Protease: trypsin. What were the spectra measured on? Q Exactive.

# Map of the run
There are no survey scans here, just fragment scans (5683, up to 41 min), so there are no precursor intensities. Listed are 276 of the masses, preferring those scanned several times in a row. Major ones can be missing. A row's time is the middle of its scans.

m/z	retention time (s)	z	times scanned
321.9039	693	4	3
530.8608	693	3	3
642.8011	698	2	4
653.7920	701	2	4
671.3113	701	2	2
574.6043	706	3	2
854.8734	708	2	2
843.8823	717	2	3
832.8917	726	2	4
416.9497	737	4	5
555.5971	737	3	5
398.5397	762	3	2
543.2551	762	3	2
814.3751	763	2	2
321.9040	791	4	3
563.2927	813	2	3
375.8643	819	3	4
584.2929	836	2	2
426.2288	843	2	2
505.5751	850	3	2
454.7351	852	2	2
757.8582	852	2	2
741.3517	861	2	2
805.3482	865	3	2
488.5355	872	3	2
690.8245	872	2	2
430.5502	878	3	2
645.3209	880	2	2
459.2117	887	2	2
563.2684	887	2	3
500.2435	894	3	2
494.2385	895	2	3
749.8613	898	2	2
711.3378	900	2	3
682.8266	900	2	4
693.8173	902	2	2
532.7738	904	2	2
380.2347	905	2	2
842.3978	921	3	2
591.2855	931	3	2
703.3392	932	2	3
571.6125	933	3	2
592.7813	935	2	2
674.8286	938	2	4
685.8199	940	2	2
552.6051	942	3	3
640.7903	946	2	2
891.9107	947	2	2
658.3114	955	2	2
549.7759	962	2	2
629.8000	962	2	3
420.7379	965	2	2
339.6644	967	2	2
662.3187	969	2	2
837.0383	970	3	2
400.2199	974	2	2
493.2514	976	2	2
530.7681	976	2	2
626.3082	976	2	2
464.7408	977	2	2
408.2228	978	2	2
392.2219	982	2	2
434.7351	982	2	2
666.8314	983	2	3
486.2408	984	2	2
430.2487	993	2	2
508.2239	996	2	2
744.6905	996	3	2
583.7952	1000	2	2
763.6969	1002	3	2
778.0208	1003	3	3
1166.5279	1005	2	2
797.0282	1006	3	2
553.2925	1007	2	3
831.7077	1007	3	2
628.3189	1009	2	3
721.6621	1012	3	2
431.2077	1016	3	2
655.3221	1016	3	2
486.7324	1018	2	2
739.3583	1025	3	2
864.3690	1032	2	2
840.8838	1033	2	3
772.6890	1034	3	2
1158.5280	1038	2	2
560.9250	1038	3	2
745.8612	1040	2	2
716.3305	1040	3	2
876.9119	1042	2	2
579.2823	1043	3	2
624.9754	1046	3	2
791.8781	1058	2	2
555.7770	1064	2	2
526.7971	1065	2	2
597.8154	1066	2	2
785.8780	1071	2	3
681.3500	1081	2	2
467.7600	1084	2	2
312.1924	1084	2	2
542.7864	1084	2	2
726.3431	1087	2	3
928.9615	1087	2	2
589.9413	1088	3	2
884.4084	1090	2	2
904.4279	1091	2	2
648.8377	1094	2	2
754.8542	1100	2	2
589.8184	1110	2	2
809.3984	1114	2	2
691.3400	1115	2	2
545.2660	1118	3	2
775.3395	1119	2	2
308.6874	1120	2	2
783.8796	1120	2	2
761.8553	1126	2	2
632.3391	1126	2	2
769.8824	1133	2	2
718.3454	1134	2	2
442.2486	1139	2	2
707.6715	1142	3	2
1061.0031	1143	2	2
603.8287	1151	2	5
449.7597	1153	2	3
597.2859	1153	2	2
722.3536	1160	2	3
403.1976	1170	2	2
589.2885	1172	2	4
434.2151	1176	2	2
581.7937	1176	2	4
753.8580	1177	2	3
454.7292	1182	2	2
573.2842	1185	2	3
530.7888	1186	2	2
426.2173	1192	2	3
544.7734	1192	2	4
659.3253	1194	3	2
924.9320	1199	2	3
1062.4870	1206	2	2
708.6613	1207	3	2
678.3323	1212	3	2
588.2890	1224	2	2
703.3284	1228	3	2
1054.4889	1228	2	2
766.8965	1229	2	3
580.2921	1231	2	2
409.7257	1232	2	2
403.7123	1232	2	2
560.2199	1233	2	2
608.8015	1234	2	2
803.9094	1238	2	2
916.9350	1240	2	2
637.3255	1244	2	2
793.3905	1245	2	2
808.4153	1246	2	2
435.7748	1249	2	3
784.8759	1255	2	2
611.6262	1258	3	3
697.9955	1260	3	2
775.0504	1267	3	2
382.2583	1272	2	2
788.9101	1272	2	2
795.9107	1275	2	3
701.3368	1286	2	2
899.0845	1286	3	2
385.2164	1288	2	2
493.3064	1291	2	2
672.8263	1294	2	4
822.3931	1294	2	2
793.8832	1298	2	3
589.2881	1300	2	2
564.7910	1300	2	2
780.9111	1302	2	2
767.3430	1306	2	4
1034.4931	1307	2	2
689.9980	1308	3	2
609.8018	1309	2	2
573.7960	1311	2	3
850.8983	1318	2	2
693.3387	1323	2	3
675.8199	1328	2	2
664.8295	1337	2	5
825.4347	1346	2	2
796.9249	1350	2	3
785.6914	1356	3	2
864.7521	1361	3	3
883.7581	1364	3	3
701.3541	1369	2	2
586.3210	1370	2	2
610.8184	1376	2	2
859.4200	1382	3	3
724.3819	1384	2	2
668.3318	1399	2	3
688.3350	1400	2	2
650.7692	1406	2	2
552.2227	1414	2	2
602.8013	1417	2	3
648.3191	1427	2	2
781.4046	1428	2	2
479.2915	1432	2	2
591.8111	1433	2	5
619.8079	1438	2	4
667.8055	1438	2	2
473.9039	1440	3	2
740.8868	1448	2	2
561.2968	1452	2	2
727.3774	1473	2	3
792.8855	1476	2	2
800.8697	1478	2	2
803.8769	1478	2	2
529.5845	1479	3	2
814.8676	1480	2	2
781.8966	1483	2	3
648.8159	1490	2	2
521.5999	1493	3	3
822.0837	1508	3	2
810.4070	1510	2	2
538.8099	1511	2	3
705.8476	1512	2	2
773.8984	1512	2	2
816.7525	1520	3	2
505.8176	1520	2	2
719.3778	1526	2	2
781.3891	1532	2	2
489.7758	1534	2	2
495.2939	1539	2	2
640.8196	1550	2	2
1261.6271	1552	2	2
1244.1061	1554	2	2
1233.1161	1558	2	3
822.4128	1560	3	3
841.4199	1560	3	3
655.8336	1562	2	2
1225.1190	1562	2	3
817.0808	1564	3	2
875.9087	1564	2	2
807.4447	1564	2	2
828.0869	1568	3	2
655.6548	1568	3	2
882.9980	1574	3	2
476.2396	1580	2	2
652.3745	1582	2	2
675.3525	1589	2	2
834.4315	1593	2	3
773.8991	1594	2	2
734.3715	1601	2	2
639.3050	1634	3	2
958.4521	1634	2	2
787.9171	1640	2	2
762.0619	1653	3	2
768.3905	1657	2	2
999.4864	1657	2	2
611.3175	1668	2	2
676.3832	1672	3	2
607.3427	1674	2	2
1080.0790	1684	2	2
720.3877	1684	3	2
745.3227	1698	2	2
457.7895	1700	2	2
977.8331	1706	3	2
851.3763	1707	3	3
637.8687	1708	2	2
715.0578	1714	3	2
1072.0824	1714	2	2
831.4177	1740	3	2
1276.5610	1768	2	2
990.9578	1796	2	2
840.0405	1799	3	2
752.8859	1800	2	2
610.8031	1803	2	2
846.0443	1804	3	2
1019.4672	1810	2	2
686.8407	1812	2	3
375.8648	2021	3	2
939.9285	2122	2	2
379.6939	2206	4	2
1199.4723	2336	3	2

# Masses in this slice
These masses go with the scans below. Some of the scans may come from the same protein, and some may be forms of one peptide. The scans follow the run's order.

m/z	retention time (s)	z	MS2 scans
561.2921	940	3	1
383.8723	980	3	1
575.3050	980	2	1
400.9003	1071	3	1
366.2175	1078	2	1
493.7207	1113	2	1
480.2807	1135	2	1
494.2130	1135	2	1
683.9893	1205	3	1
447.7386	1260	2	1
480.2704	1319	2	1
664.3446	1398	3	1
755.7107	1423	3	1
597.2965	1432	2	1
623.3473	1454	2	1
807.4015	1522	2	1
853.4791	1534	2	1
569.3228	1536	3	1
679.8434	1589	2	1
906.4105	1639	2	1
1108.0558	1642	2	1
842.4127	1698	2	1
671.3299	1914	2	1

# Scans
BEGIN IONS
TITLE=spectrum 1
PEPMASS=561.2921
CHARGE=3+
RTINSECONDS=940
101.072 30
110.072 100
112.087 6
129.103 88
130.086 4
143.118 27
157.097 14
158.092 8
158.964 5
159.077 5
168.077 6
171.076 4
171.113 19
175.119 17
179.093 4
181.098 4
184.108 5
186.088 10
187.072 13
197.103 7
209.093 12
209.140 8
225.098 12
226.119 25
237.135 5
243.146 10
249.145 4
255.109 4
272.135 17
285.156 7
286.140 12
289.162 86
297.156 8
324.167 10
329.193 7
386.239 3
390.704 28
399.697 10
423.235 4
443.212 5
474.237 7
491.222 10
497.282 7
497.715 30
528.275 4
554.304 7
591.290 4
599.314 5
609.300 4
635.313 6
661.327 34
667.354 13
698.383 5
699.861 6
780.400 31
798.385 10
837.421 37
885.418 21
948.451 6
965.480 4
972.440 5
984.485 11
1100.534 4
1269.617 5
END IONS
Fragment ions:
175.119  y_1 +R
289.162  y_2 +N
491.222  y_4 +SD
661.327  y_6 +VA
798.385  y_7 +H
399.697  y_7++
885.418  y_8 +S
443.212  y_8++
984.485  y_9 +V
1269.617  y_12 +GEV
635.313  y_12++
171.113  b_2 +VA
285.156  b_3 +N
599.314  b_6 +KGE
698.383  b_7 +V
158.092  y_1-NH3
272.135  y_2-NH3
143.118  a_2
159.077  AS internal
186.088  AN internal
187.072  GE internal
197.103  SH-CO internal
209.140  HV-CO internal
225.098  SH internal
237.135  HV internal
243.146  NK internal
286.140  GEV internal
324.167  VSH internal
423.235  VVSH internal
110.072  H immonium
112.087  R-NH3 immonium
ID: VANKGEVVSHVASDNR - confident

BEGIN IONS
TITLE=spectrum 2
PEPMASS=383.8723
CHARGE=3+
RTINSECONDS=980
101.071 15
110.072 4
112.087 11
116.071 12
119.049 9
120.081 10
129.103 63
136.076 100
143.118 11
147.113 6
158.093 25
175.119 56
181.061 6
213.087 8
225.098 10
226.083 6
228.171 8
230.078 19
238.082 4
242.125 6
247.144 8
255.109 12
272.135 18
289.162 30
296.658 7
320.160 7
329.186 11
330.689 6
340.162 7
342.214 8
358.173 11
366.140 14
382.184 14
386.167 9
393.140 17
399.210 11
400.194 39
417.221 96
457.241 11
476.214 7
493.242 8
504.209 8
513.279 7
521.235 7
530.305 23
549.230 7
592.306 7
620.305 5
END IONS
Fragment ions:
175.119  y_1 +R
289.162  y_2 +N
417.221  y_3 +Q
530.305  y_4 +L
228.171  b_2 +VK
342.214  b_3 +N
457.241  b_4 +D
620.305  b_5 +Y
158.093  y_1-NH3
272.135  y_2-NH3
399.210  y_3-H2O
400.194  y_3-NH3
513.279  y_4-NH3
592.306  a_5
230.078  ND internal
358.173  KND internal
393.140  NDY internal
521.235  KNDY internal
101.071  Q immonium
112.087  R-NH3 immonium
136.076  Y immonium
ID: VKNDYLQNR - confident

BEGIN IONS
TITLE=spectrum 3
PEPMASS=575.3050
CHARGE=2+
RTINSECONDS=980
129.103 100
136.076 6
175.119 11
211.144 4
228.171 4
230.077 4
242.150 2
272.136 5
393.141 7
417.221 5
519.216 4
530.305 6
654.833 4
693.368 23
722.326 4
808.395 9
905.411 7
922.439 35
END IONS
The same neutral mass as scan 2, in a different charge state and at about the same time. Recurring here: that scan's b_2, y_1, y_3 and y_4.
Fragment ions:
175.119  y_1 +R
417.221  y_3 +QN
530.305  y_4 +L
693.368  y_5 +Y
808.395  y_6 +D
922.439  y_7 +N
228.171  b_2 +VK
272.136  y_2-NH3
905.411  y_7-NH3
211.144  b_2-NH3
230.077  ND internal
242.150  LQ internal
393.141  NDY internal
136.076  Y immonium
ID: VKNDYLQNR - confident

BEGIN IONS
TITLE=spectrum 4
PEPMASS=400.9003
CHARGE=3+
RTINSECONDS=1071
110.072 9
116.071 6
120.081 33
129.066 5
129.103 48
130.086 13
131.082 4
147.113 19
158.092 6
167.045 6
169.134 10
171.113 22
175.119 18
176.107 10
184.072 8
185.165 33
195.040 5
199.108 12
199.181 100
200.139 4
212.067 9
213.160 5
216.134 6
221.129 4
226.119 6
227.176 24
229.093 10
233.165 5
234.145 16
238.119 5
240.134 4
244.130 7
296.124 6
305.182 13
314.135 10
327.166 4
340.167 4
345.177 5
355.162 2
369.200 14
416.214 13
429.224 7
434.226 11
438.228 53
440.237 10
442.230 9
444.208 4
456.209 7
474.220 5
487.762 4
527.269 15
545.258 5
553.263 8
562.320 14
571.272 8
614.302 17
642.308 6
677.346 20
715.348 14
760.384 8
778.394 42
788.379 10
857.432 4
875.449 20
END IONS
Fragment ions:
147.113  y_1 +K
234.145  y_2 +S
305.182  y_3 +A
434.226  y_4 +E
562.320  y_5 +K
677.346  y_6 +D
778.394  y_7 +T
875.449  y_8 +P
438.228  y_8++
487.762  y_9++ +V
227.176  b_2 +LI
129.103  y_1-H2O
130.086  y_1-NH3
216.134  y_2-H2O
416.214  y_4-H2O
760.384  y_7-H2O
857.432  y_8-H2O
429.224  y_8-H2O++
199.181  a_2
171.113  PT-CO internal
185.165  IV-CO internal
199.108  PT internal
213.160  IV internal
244.130  DK internal
296.124  PTD-H2O internal
314.135  PTD internal
327.166  TDK-H2O internal
345.177  TDK internal
442.230  PTDK internal
444.208  DKEA internal
474.220  TDKE internal
571.272  PTDKE internal
642.308  PTDKEA internal
ID: LIVPTDKEASK - confident

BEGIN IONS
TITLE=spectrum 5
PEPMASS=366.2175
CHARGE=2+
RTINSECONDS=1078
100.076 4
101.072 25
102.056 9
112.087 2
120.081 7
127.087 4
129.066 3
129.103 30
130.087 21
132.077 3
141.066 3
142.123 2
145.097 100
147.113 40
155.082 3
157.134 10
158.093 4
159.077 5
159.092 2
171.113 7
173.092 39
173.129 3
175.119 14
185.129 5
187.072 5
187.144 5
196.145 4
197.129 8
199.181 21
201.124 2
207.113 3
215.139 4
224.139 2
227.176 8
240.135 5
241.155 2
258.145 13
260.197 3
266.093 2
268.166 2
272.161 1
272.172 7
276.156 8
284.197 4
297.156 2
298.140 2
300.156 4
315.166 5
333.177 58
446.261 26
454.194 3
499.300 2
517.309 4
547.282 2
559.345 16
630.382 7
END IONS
Fragment ions:
147.113  y_1 +K
276.156  y_2 +E
333.177  y_3 +G
446.261  y_4 +I
559.345  y_5 +L
630.382  y_6 +A
173.092  b_2 +TA
129.103  y_1-H2O
130.087  y_1-NH3
258.145  y_2-H2O
315.166  y_3-H2O
155.082  b_2-H2O
268.166  b_3-H2O
145.097  a_2
157.134  AL-CO internal
159.077  GE-CO internal
171.113  IG internal
185.129  AL internal
187.072  GE internal
199.181  LI-CO internal
227.176  LI internal
284.197  LIG internal
300.156  IGE internal
102.056  E immonium
ID: TALIGEK - fairly confident

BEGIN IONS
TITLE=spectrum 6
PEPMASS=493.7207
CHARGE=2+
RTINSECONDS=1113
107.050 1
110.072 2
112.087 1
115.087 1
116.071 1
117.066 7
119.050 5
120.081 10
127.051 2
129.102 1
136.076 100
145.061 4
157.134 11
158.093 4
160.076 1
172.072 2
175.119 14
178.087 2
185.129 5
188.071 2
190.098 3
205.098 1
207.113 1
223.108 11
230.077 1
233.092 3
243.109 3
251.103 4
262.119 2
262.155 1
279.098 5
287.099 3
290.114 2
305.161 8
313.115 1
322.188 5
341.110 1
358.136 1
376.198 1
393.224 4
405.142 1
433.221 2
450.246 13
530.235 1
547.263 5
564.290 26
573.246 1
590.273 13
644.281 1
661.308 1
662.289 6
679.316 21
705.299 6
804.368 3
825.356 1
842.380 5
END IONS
Fragment ions:
175.119  y_1 +R
322.188  y_2 +F
393.224  y_3 +A
450.246  y_4 +G
564.290  y_5 +N
679.316  y_6 +D
842.380  y_7 +Y
145.061  b_2 +GS
158.093  y_1-NH3
305.161  y_2-NH3
376.198  y_3-NH3
433.221  y_4-NH3
547.263  y_5-NH3
661.308  y_6-H2O
662.289  y_6-NH3
825.356  y_7-NH3
127.051  b_2-H2O
290.114  b_3-H2O
405.142  b_4-H2O
117.066  a_2
172.072  NG internal
223.108  SY-CO internal
230.077  DN internal
233.092  SY-H2O internal
243.109  NGA internal
251.103  SY internal
279.098  YD internal
287.099  DNG internal
358.136  DNGA internal
112.087  R-NH3 immonium
120.081  F immonium
136.076  Y immonium
ID: GSYDNGAFR - confident

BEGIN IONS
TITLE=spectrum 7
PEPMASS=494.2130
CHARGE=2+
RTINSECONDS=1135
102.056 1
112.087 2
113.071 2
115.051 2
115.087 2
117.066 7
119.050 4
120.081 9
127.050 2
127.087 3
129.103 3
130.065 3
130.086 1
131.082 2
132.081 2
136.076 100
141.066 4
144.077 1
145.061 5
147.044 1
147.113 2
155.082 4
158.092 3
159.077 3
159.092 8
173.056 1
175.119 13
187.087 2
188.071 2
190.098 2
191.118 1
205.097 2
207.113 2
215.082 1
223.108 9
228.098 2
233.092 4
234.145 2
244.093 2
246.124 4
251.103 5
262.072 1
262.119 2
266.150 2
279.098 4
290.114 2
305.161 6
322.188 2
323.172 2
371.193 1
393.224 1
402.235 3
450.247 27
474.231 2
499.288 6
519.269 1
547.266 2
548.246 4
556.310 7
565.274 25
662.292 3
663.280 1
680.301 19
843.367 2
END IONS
Against scan 6, the neutral mass is about 0.98 Da heavier. Shared peaks include that scan's b_2, y_1, y_2, y_3 and y_4. Moved by the same mass: that scan's y_5 to 565.274, y_6 to 680.301, y_7 to 843.367.
Fragment ions:
175.119  y_1 +R
322.188  y_2 +F
393.224  y_3 +A
450.247  y_4 +G
565.274  y_5 +N(+0.98)
680.301  y_6 +D
843.367  y_7 +Y
145.061  b_2 +GS
158.092  y_1-NH3
305.161  y_2-NH3
548.246  y_5-NH3
662.292  y_6-H2O
663.280  y_6-NH3
127.050  b_2-H2O
290.114  b_3-H2O
117.066  a_2
173.056  N(+0.98)G internal
223.108  SY-CO internal
233.092  SY-H2O internal
244.093  N(+0.98)GA internal
251.103  SY internal
279.098  YD internal
112.087  R-NH3 immonium
120.081  F immonium
136.076  Y immonium
ID: GSYDN(+0.98)GAFR - confident

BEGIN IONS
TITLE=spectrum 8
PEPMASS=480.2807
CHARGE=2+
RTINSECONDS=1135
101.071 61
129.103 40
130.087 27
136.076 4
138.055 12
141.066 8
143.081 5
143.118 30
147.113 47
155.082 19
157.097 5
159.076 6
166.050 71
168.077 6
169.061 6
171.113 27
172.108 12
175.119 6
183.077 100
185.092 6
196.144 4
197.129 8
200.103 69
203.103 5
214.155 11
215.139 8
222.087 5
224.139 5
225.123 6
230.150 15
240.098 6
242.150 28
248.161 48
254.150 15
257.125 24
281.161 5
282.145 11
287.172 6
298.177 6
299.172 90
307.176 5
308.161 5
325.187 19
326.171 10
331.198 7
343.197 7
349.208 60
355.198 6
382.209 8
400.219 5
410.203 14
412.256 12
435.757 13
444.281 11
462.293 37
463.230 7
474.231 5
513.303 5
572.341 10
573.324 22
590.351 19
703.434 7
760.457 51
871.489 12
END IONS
Fragment ions:
147.113  y_1 +K
248.161  y_2 +T
349.208  y_3 +T
462.293  y_4 +L
590.351  y_5 +Q
703.434  y_6 +I
760.457  y_7 +G
200.103  b_2 +AQ
257.125  b_3 +G
129.103  y_1-H2O
130.087  y_1-NH3
230.150  y_2-H2O
331.198  y_3-H2O
444.281  y_4-H2O
572.341  y_5-H2O
573.324  y_5-NH3
871.489  y_8-NH3
435.757  y_8-H2O++
183.077  b_2-NH3
240.098  b_3-NH3
172.108  a_2
143.118  GI-CO internal
171.113  GI internal
185.092  TT-H2O internal
197.129  LT-H2O internal
203.103  TT internal
214.155  IQ-CO internal
215.139  LT internal
242.150  IQ internal
299.172  QGI internal
325.187  QLT-H2O internal
343.197  QLT internal
412.256  GIQL internal
101.071  Q immonium
ID: AQGIQLTTK - confident

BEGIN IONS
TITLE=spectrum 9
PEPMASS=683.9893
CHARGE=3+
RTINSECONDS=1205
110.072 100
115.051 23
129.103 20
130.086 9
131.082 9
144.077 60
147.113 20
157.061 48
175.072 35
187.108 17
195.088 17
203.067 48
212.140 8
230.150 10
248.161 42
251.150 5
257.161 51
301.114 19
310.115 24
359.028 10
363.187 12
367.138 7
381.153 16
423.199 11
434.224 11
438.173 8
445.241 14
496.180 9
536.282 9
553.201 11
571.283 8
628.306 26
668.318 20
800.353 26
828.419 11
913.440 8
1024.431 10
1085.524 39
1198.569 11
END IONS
Fragment ions:
147.113  y_1 +K
248.161  y_2 +T
363.187  y_3 +D
434.224  y_4 +A
571.283  y_5 +H
628.306  y_6 +G
800.353  y_8 +GN(+0.98)
913.440  y_9 +L
1198.569  y_12 +GDI
668.318  y_13++ +H
203.067  b_2 +SD
1024.431  b_10
129.103  y_1-H2O
130.086  y_1-NH3
230.150  y_2-H2O
175.072  a_2
195.088  HG internal
251.150  IH internal
301.114  NGE internal
310.115  HGD internal
367.138  GN(+0.98)GH internal
381.153  N(+0.98)GHA internal
423.199  IHGD internal
110.072  H immonium
ID: SDVNGEIHGDILGN(+0.98)GHADTK - confident

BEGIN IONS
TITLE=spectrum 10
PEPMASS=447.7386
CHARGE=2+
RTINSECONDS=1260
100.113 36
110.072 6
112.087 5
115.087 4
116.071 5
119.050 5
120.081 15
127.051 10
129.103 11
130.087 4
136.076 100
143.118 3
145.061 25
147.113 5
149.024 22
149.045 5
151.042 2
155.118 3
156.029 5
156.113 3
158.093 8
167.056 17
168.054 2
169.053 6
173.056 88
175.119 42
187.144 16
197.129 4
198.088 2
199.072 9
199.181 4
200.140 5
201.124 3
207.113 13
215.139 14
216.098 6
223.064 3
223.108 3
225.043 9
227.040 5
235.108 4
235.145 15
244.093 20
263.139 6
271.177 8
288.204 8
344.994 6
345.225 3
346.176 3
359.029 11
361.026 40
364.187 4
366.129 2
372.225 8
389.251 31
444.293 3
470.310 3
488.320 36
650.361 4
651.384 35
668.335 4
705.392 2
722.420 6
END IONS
Fragment ions:
175.119  y_1 +R
288.204  y_2 +I
389.251  y_3 +T
488.320  y_4 +V
651.384  y_5 +Y
722.420  y_6 +A
173.056  b_2 +DG
244.093  b_3 +A
158.093  y_1-NH3
271.177  y_2-NH3
372.225  y_3-NH3
470.310  y_4-H2O
705.392  y_6-NH3
145.061  a_2
216.098  a_3
187.144  TI-CO internal
197.129  TI-H2O internal
201.124  VT internal
207.113  AY-CO internal
215.139  TI internal
235.108  AY internal
235.145  YV-CO internal
263.139  YV internal
346.176  YVT-H2O internal
364.187  YVT internal
112.087  R-NH3 immonium
136.076  Y immonium
ID: DGAYVTIR - confident

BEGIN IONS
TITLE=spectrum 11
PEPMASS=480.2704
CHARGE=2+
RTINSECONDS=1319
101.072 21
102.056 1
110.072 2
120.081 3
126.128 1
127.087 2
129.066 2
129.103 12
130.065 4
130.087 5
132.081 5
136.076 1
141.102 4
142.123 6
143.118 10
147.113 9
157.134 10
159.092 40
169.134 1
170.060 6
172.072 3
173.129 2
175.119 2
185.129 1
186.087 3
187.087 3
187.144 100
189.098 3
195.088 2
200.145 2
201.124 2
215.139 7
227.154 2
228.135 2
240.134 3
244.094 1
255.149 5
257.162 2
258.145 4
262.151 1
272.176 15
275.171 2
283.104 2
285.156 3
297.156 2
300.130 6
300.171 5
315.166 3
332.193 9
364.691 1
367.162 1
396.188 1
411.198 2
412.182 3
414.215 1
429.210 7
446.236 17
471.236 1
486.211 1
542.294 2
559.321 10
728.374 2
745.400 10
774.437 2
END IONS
Fragment ions:
147.113  y_1 +K
275.171  y_2 +Q
332.193  y_3 +G
446.236  y_4 +N
559.321  y_5 +I
745.400  y_6 +W
215.139  b_2 +TL
129.103  y_1-H2O
130.087  y_1-NH3
257.162  y_2-H2O
258.145  y_2-NH3
315.166  y_3-NH3
429.210  y_4-NH3
542.294  y_5-NH3
728.374  y_6-NH3
364.691  y_6-NH3++
187.144  a_2
172.072  NG internal
186.087  GQ internal
228.135  IN internal
272.176  LW-CO internal
285.156  ING internal
300.130  NGQ internal
300.171  LW internal
414.215  WIN internal
471.236  WING internal
101.072  Q immonium
159.092  W immonium
ID: TLWINGQK - confident

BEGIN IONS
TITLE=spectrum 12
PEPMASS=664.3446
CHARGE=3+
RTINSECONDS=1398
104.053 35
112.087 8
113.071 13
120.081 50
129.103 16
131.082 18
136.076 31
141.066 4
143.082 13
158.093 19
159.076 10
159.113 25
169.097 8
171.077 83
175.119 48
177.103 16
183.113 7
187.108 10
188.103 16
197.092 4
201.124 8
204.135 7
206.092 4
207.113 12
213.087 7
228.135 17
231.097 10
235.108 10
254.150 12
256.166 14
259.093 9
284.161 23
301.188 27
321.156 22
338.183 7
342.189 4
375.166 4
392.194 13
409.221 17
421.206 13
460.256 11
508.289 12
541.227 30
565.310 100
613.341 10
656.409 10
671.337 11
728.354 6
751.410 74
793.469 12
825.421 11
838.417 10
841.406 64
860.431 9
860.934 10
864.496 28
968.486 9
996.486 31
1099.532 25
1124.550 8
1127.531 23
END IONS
Fragment ions:
175.119  y_1 +R
338.183  y_2 +Y
409.221  y_3 +A
508.289  y_4 +V
565.310  y_5 +G
751.410  y_7 +SV
864.496  y_8 +L
860.431  y_16++
159.076  b_2 +GT
613.341  b_6
825.421  b_8 +PD
996.486  b_10 +NG
1127.531  b_11 +M
158.093  y_1-NH3
321.156  y_2-NH3
392.194  y_3-NH3
141.066  b_2-H2O
254.150  b_3-H2O
131.082  a_2
968.486  a_10
1099.532  a_11
159.113  SV-CO internal
169.097  SV-H2O internal
183.113  LS-H2O internal
187.108  SV internal
201.124  LS internal
207.113  AY-CO internal
213.087  PD internal
228.135  LN internal
235.108  AY internal
256.166  VGV internal
342.189  NAR internal
104.053  M immonium
112.087  R-NH3 immonium
136.076  Y immonium
860.934  y_16++ isotope
ID: GTLNARPDNGMLSVGVAYR - confident

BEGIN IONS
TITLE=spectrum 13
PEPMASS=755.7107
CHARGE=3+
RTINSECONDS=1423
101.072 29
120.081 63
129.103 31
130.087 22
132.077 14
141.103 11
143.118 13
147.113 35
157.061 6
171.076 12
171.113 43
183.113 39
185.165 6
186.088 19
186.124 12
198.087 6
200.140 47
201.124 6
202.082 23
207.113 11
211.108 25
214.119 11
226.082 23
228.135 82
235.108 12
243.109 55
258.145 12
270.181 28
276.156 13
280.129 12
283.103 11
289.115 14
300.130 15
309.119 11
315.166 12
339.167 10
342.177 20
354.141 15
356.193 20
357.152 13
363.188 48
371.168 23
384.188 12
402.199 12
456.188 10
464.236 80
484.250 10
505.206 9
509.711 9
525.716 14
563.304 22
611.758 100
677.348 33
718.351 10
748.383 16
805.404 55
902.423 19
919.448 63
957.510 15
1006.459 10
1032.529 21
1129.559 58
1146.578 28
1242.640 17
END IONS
Fragment ions:
147.113  y_1 +K
276.156  y_2 +E
363.188  y_3 +S
464.236  y_4 +T
563.304  y_5 +V
677.348  y_6 +N
748.383  y_7 +A
805.404  y_8 +G
919.448  y_9 +N
1032.529  y_10 +L
1146.578  y_11 +N
228.135  b_2 +IN
356.193  b_3 +Q
484.250  b_5 +GA
718.351  b_7 +SF
1006.459  b_10 +SSN
129.103  y_1-H2O
130.087  y_1-NH3
258.145  y_2-H2O
902.423  y_9-NH3
1129.559  y_11-NH3
1242.640  y_12-NH3
211.108  b_2-NH3
339.167  b_3-NH3
200.140  a_2
183.113  VT-H2O internal
186.088  QG internal
186.124  NV-CO internal
201.124  VT internal
202.082  SN internal
207.113  SF-CO internal
214.119  NV internal
235.108  SF internal
243.109  NQ internal
289.115  SSN internal
300.130  NQG internal
315.166  SNI internal
342.177  NIN internal
357.152  NGAN internal
371.168  NQGA internal
402.199  SSNI internal
101.072  Q immonium
120.081  F immonium
ID: INQGASFSSNINLNGANVTSEK - confident

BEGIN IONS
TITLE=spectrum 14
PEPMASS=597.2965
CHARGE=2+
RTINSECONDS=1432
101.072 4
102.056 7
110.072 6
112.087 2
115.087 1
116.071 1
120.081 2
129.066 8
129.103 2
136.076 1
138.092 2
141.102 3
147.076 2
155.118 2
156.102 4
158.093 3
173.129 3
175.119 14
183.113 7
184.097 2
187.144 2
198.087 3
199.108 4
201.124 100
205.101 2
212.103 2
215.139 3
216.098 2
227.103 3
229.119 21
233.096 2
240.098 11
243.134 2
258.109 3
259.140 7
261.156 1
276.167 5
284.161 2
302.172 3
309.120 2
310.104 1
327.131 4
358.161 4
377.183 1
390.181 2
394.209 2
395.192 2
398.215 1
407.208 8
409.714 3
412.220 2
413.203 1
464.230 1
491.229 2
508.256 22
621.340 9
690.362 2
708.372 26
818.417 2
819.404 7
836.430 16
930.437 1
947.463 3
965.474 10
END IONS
Fragment ions:
175.119  y_1 +R
276.167  y_2 +T
407.208  y_3 +M
508.256  y_4 +T
621.340  y_5 +I
708.372  y_6 +S
836.430  y_7 +Q
965.474  y_8 +E
229.119  b_2 +DL
358.161  b_3 +E
158.093  y_1-NH3
259.140  y_2-NH3
390.181  y_3-NH3
491.229  y_4-NH3
302.172  y_5-H2O++
690.362  y_6-H2O
818.417  y_7-H2O
819.404  y_7-NH3
409.714  y_7-H2O++
947.463  y_8-H2O
201.124  a_2
187.144  IT-CO internal
198.087  QS-H2O internal
205.101  TM-CO internal
215.139  IT internal
216.098  QS internal
233.096  TM internal
240.098  EQ-H2O internal
243.134  LE internal
258.109  EQ internal
101.072  Q immonium
102.056  E immonium
112.087  R-NH3 immonium
ID: DLEQSITMTR - confident

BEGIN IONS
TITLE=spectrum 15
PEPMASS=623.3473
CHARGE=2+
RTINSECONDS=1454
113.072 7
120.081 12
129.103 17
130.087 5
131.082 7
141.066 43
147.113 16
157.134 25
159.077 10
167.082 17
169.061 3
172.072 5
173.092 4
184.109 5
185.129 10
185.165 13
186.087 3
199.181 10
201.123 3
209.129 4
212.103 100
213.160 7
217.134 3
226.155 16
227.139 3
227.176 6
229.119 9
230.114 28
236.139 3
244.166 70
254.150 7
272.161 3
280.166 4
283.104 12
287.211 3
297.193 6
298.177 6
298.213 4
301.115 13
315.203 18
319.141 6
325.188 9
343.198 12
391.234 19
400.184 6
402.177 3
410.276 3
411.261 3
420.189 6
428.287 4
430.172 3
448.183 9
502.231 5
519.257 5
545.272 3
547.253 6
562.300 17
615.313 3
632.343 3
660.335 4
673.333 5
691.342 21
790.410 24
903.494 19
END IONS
Fragment ions:
147.113  y_1 +K
244.166  y_2 +P
391.234  y_3 +F
562.300  y_5 +GN
691.342  y_6 +E
790.410  y_7 +V
903.494  y_8 +L
159.077  b_2 +GT
230.114  b_3 +A
343.198  b_4 +I
129.103  y_1-H2O
130.087  y_1-NH3
226.155  y_2-H2O
227.139  y_2-NH3
545.272  y_5-NH3
673.333  y_6-H2O
141.066  b_2-H2O
212.103  b_3-H2O
325.188  b_4-H2O
131.082  a_2
315.203  a_4
157.134  AI-CO internal
172.072  GN internal
173.092  TA internal
185.129  AI internal
185.165  LV-CO internal
199.181  IL-CO internal
201.123  VE-CO internal
213.160  LV internal
227.176  IL internal
229.119  VE internal
283.104  EGN-H2O internal
298.213  AIL internal
301.115  EGN internal
319.141  GNF internal
400.184  VEGN internal
448.183  EGNF internal
120.081  F immonium
ID: GTAILVEGNFPK - confident

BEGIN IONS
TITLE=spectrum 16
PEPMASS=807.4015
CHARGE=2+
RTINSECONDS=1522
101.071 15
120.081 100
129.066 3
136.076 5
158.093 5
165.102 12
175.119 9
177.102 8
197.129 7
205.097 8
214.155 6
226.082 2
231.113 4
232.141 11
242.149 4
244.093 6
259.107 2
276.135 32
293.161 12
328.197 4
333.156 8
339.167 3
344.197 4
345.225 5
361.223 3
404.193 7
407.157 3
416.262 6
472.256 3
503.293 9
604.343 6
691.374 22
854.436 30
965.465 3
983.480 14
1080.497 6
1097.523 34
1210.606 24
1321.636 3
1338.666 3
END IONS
Fragment ions:
175.119  y_1 +R
232.141  y_2 +G
345.225  y_3 +L
416.262  y_4 +A
503.293  y_5 +S
604.343  y_6 +T
691.374  y_7 +S
854.436  y_8 +Y
983.480  y_9 +E
1097.523  y_10 +N
1210.606  y_11 +L
1338.666  y_12 +Q
129.066  b_2 +AG
276.135  b_3 +F
404.193  b_4 +Q
158.093  y_1-NH3
328.197  y_3-NH3
965.465  y_9-H2O
1080.497  y_10-NH3
1321.636  y_12-NH3
101.071  a_2
177.102  GF-CO internal
205.097  GF internal
214.155  QL-CO internal
226.082  NE-H2O internal
242.149  QL internal
244.093  NE internal
333.156  GFQ internal
407.157  NEY internal
120.081  F immonium
136.076  Y immonium
ID: AGFQLNEYSTSALGR - confident

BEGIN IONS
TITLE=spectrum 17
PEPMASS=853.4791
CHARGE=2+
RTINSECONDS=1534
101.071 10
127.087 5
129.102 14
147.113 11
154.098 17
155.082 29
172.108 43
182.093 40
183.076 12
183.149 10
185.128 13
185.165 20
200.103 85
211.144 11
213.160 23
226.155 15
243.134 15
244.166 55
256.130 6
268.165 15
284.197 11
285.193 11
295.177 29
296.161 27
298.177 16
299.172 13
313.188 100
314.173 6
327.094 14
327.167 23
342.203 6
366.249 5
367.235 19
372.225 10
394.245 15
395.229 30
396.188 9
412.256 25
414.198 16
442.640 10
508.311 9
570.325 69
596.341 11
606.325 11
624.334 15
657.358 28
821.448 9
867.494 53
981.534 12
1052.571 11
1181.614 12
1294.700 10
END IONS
Fragment ions:
147.113  y_1 +K
244.166  y_2 +P
372.225  y_4 +GA
570.325  y_6 +PT
657.358  y_7 +S
867.494  y_9 +PL
981.534  y_10 +N
1052.571  y_11 +A
1181.614  y_12 +E
1294.700  y_13 +L
200.103  b_2 +QA
313.188  b_3 +I
412.256  b_4 +V
129.102  y_1-H2O
226.155  y_2-H2O
298.177  y_3-NH3
182.093  b_2-H2O
183.076  b_2-NH3
295.177  b_3-H2O
296.161  b_3-NH3
394.245  b_4-H2O
395.229  b_4-NH3
508.311  b_5-NH3
821.448  b_8-H2O
101.071  a_1
172.108  a_2
285.193  a_3
183.149  PL-CO internal
185.128  AI internal
185.165  IV-CO internal
211.144  PL internal
213.160  IV internal
243.134  LE internal
256.130  PTG internal
284.197  AIV internal
314.173  LEA internal
327.167  PTGA internal
342.203  VLE internal
ID: QAIVLEANPLSPTGAPK - confident

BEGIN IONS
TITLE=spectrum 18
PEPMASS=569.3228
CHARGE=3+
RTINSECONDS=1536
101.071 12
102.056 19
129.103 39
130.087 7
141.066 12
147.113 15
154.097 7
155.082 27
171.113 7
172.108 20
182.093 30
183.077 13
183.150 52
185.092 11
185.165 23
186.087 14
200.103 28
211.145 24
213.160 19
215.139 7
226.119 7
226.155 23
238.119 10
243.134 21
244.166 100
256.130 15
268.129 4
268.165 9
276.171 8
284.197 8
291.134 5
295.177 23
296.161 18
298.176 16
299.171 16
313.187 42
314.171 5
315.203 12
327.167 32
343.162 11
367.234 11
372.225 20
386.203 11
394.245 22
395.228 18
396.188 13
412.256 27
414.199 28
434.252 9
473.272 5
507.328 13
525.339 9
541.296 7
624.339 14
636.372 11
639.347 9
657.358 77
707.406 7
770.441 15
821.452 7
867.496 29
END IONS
Same neutral mass as scan 17, at another charge and at about the same time. Recurring here: that scan's b_2, b_3, b_4, y_1, y_2, y_4, y_7 and y_9.
Fragment ions:
147.113  y_1 +K
244.166  y_2 +P
315.203  y_3 +A
372.225  y_4 +G
473.272  y_5 +T
657.358  y_7 +SP
770.441  y_8 +L
867.496  y_9 +P
434.252  y_9++
200.103  b_2 +QA
313.187  b_3 +I
412.256  b_4 +V
525.339  b_5 +L
129.103  y_1-H2O
130.087  y_1-NH3
226.155  y_2-H2O
298.176  y_3-NH3
639.347  y_7-H2O
182.093  b_2-H2O
183.077  b_2-NH3
295.177  b_3-H2O
296.161  b_3-NH3
394.245  b_4-H2O
395.228  b_4-NH3
507.328  b_5-H2O
636.372  b_6-H2O
707.406  b_7-H2O
821.452  b_8-H2O
101.071  a_1
172.108  a_2
183.150  PL-CO internal
185.092  SP internal
185.165  IV-CO internal
186.087  AN internal
211.145  PL internal
213.160  IV internal
215.139  LE-CO internal
226.119  GAP internal
238.119  PTG-H2O internal
243.134  LE internal
256.130  PTG internal
284.197  AIV internal
314.171  LEA internal
327.167  PTGA internal
343.162  SPTG internal
102.056  E immonium
ID: QAIVLEANPLSPTGAPK - confident

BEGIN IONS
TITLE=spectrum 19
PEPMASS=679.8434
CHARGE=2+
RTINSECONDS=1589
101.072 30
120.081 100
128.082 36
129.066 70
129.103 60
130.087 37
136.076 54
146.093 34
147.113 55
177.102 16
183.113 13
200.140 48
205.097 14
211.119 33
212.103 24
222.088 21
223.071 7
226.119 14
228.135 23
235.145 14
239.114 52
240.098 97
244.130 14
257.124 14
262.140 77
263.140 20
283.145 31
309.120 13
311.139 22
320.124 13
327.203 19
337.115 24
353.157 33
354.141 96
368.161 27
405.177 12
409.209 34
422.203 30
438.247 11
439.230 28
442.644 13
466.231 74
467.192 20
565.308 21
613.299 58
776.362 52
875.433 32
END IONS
Fragment ions:
147.113  y_1 +K
262.140  y_2 +D
409.209  y_3 +F
466.231  y_4 +G
613.299  y_5 +F
776.362  y_6 +Y
875.433  y_7 +V
257.124  b_2 +QQ
129.103  y_1-H2O
130.087  y_1-NH3
244.130  y_2-H2O
239.114  b_2-H2O
240.098  b_2-NH3
353.157  b_3-H2O
354.141  b_3-NH3
565.308  b_5-H2O
101.072  a_1
177.102  FG-CO internal
200.140  NI-CO internal
205.097  FG internal
228.135  NI internal
235.145  VY-CO internal
263.140  VY internal
283.145  YF-CO internal
311.139  YF internal
320.124  GFD internal
327.203  NIV internal
368.161  YFG internal
467.192  FGFD internal
120.081  F immonium
136.076  Y immonium
ID: QQNIVYFGFDK - confident

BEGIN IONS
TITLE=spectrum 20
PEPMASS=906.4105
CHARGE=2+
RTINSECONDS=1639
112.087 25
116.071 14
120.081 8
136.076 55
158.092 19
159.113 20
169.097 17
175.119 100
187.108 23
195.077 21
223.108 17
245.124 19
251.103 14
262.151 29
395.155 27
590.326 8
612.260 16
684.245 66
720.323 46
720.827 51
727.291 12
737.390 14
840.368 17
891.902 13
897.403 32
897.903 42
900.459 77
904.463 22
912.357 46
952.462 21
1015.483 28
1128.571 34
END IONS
Fragment ions:
175.119  y_1 +R
262.151  y_2 +S
590.326  y_5 +NTL
737.390  y_6 +F
900.459  y_7 +Y
1015.483  y_8 +D
1128.571  y_9 +L
187.108  b_2 +VS
395.155  b_4 +AD(+21.98)
684.245  b_7 +SSD
912.357  b_9 +LD
158.092  y_1-NH3
245.124  y_2-NH3
169.097  b_2-H2O
159.113  a_2
897.403  precursor-H2O++
897.903  precursor-NH3++
112.087  R-NH3 immonium
120.081  F immonium
136.076  Y immonium
ID: VSADSSDLDYFNTLSR with a sodium ion in place of a proton (+21.982 Da) (unlocalised) - fairly confident

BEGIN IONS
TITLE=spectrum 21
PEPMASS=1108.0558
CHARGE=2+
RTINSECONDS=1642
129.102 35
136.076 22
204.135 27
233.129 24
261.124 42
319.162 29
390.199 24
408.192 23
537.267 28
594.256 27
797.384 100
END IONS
Fragment ions:
204.135  y_2 +GK
319.162  y_3 +D
390.199  y_4 +A
537.267  y_5 +F
797.384  y_7 +PY
129.102  y_1-H2O
233.129  PY-CO internal
261.124  PY internal
408.192  PYF internal
594.256  PYFAD internal
136.076  Y immonium
ID: KEGYDVILDANTVPYFADGK - fairly confident

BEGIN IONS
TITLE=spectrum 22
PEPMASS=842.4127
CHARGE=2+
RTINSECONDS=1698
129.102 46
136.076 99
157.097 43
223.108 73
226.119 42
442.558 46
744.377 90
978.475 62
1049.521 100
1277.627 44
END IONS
Fragment ions:
744.377  y_7
978.475  y_9 +SF
1049.521  y_10 +A
1277.627  y_12 +EV
157.097  b_2 +GV
226.119  b_3-H2O
129.102  a_2
136.076  Y immonium
ID: GVSYEVASFPWAASGR - fairly confident

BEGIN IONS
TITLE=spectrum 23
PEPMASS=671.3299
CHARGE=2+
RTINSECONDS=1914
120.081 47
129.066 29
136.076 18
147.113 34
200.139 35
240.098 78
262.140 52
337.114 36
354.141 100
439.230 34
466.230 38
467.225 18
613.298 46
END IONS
Against scan 19, this peptide measures about 17.03 Da lighter. Shared peaks include that scan's y_1, y_2, y_4 and y_5. Shifted by that mass: that scan's b_2 to 240.098.
Fragment ions:
147.113  y_1 +K
262.140  y_2 +D
466.230  y_4 +GF
613.298  y_5 +F
240.098  b_2 +(-17.03)-QQ
354.141  b_3 +N
467.225  b_4 +I
337.114  b_3-NH3
439.230  a_4
120.081  F immonium
136.076  Y immonium
ID: (-17.03)-QQNIVYFGFDK - confident

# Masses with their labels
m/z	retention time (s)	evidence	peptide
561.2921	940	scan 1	VANKGEVVSHVASDNR
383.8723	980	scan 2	VKNDYLQNR
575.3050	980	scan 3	VKNDYLQNR
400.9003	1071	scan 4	LIVPTDKEASK
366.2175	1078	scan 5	TALIGEK
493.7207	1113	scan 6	GSYDNGAFR
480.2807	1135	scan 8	AQGIQLTTK
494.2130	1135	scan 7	GSYDN(+0.98)GAFR
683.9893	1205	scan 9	SDVNGEIHGDILGN(+0.98)GHADTK
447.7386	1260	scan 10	DGAYVTIR
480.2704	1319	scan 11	TLWINGQK
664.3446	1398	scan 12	GTLNARPDNGMLSVGVAYR
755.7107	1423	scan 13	INQGASFSSNINLNGANVTSEK
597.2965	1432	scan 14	DLEQSITMTR
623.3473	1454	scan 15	GTAILVEGNFPK
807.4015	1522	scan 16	AGFQLNEYSTSALGR
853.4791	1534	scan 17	QAIVLEANPLSPTGAPK
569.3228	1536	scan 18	QAIVLEANPLSPTGAPK
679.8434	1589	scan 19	QQNIVYFGFDK
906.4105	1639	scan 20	VSADSSDLDYFNTLSR with a sodium ion in place of a proton (+21.982 Da) (unlocalised)
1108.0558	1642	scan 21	KEGYDVILDANTVPYFADGK
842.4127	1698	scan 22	GVSYEVASFPWAASGR
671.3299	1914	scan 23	(-17.03)-QQNIVYFGFDK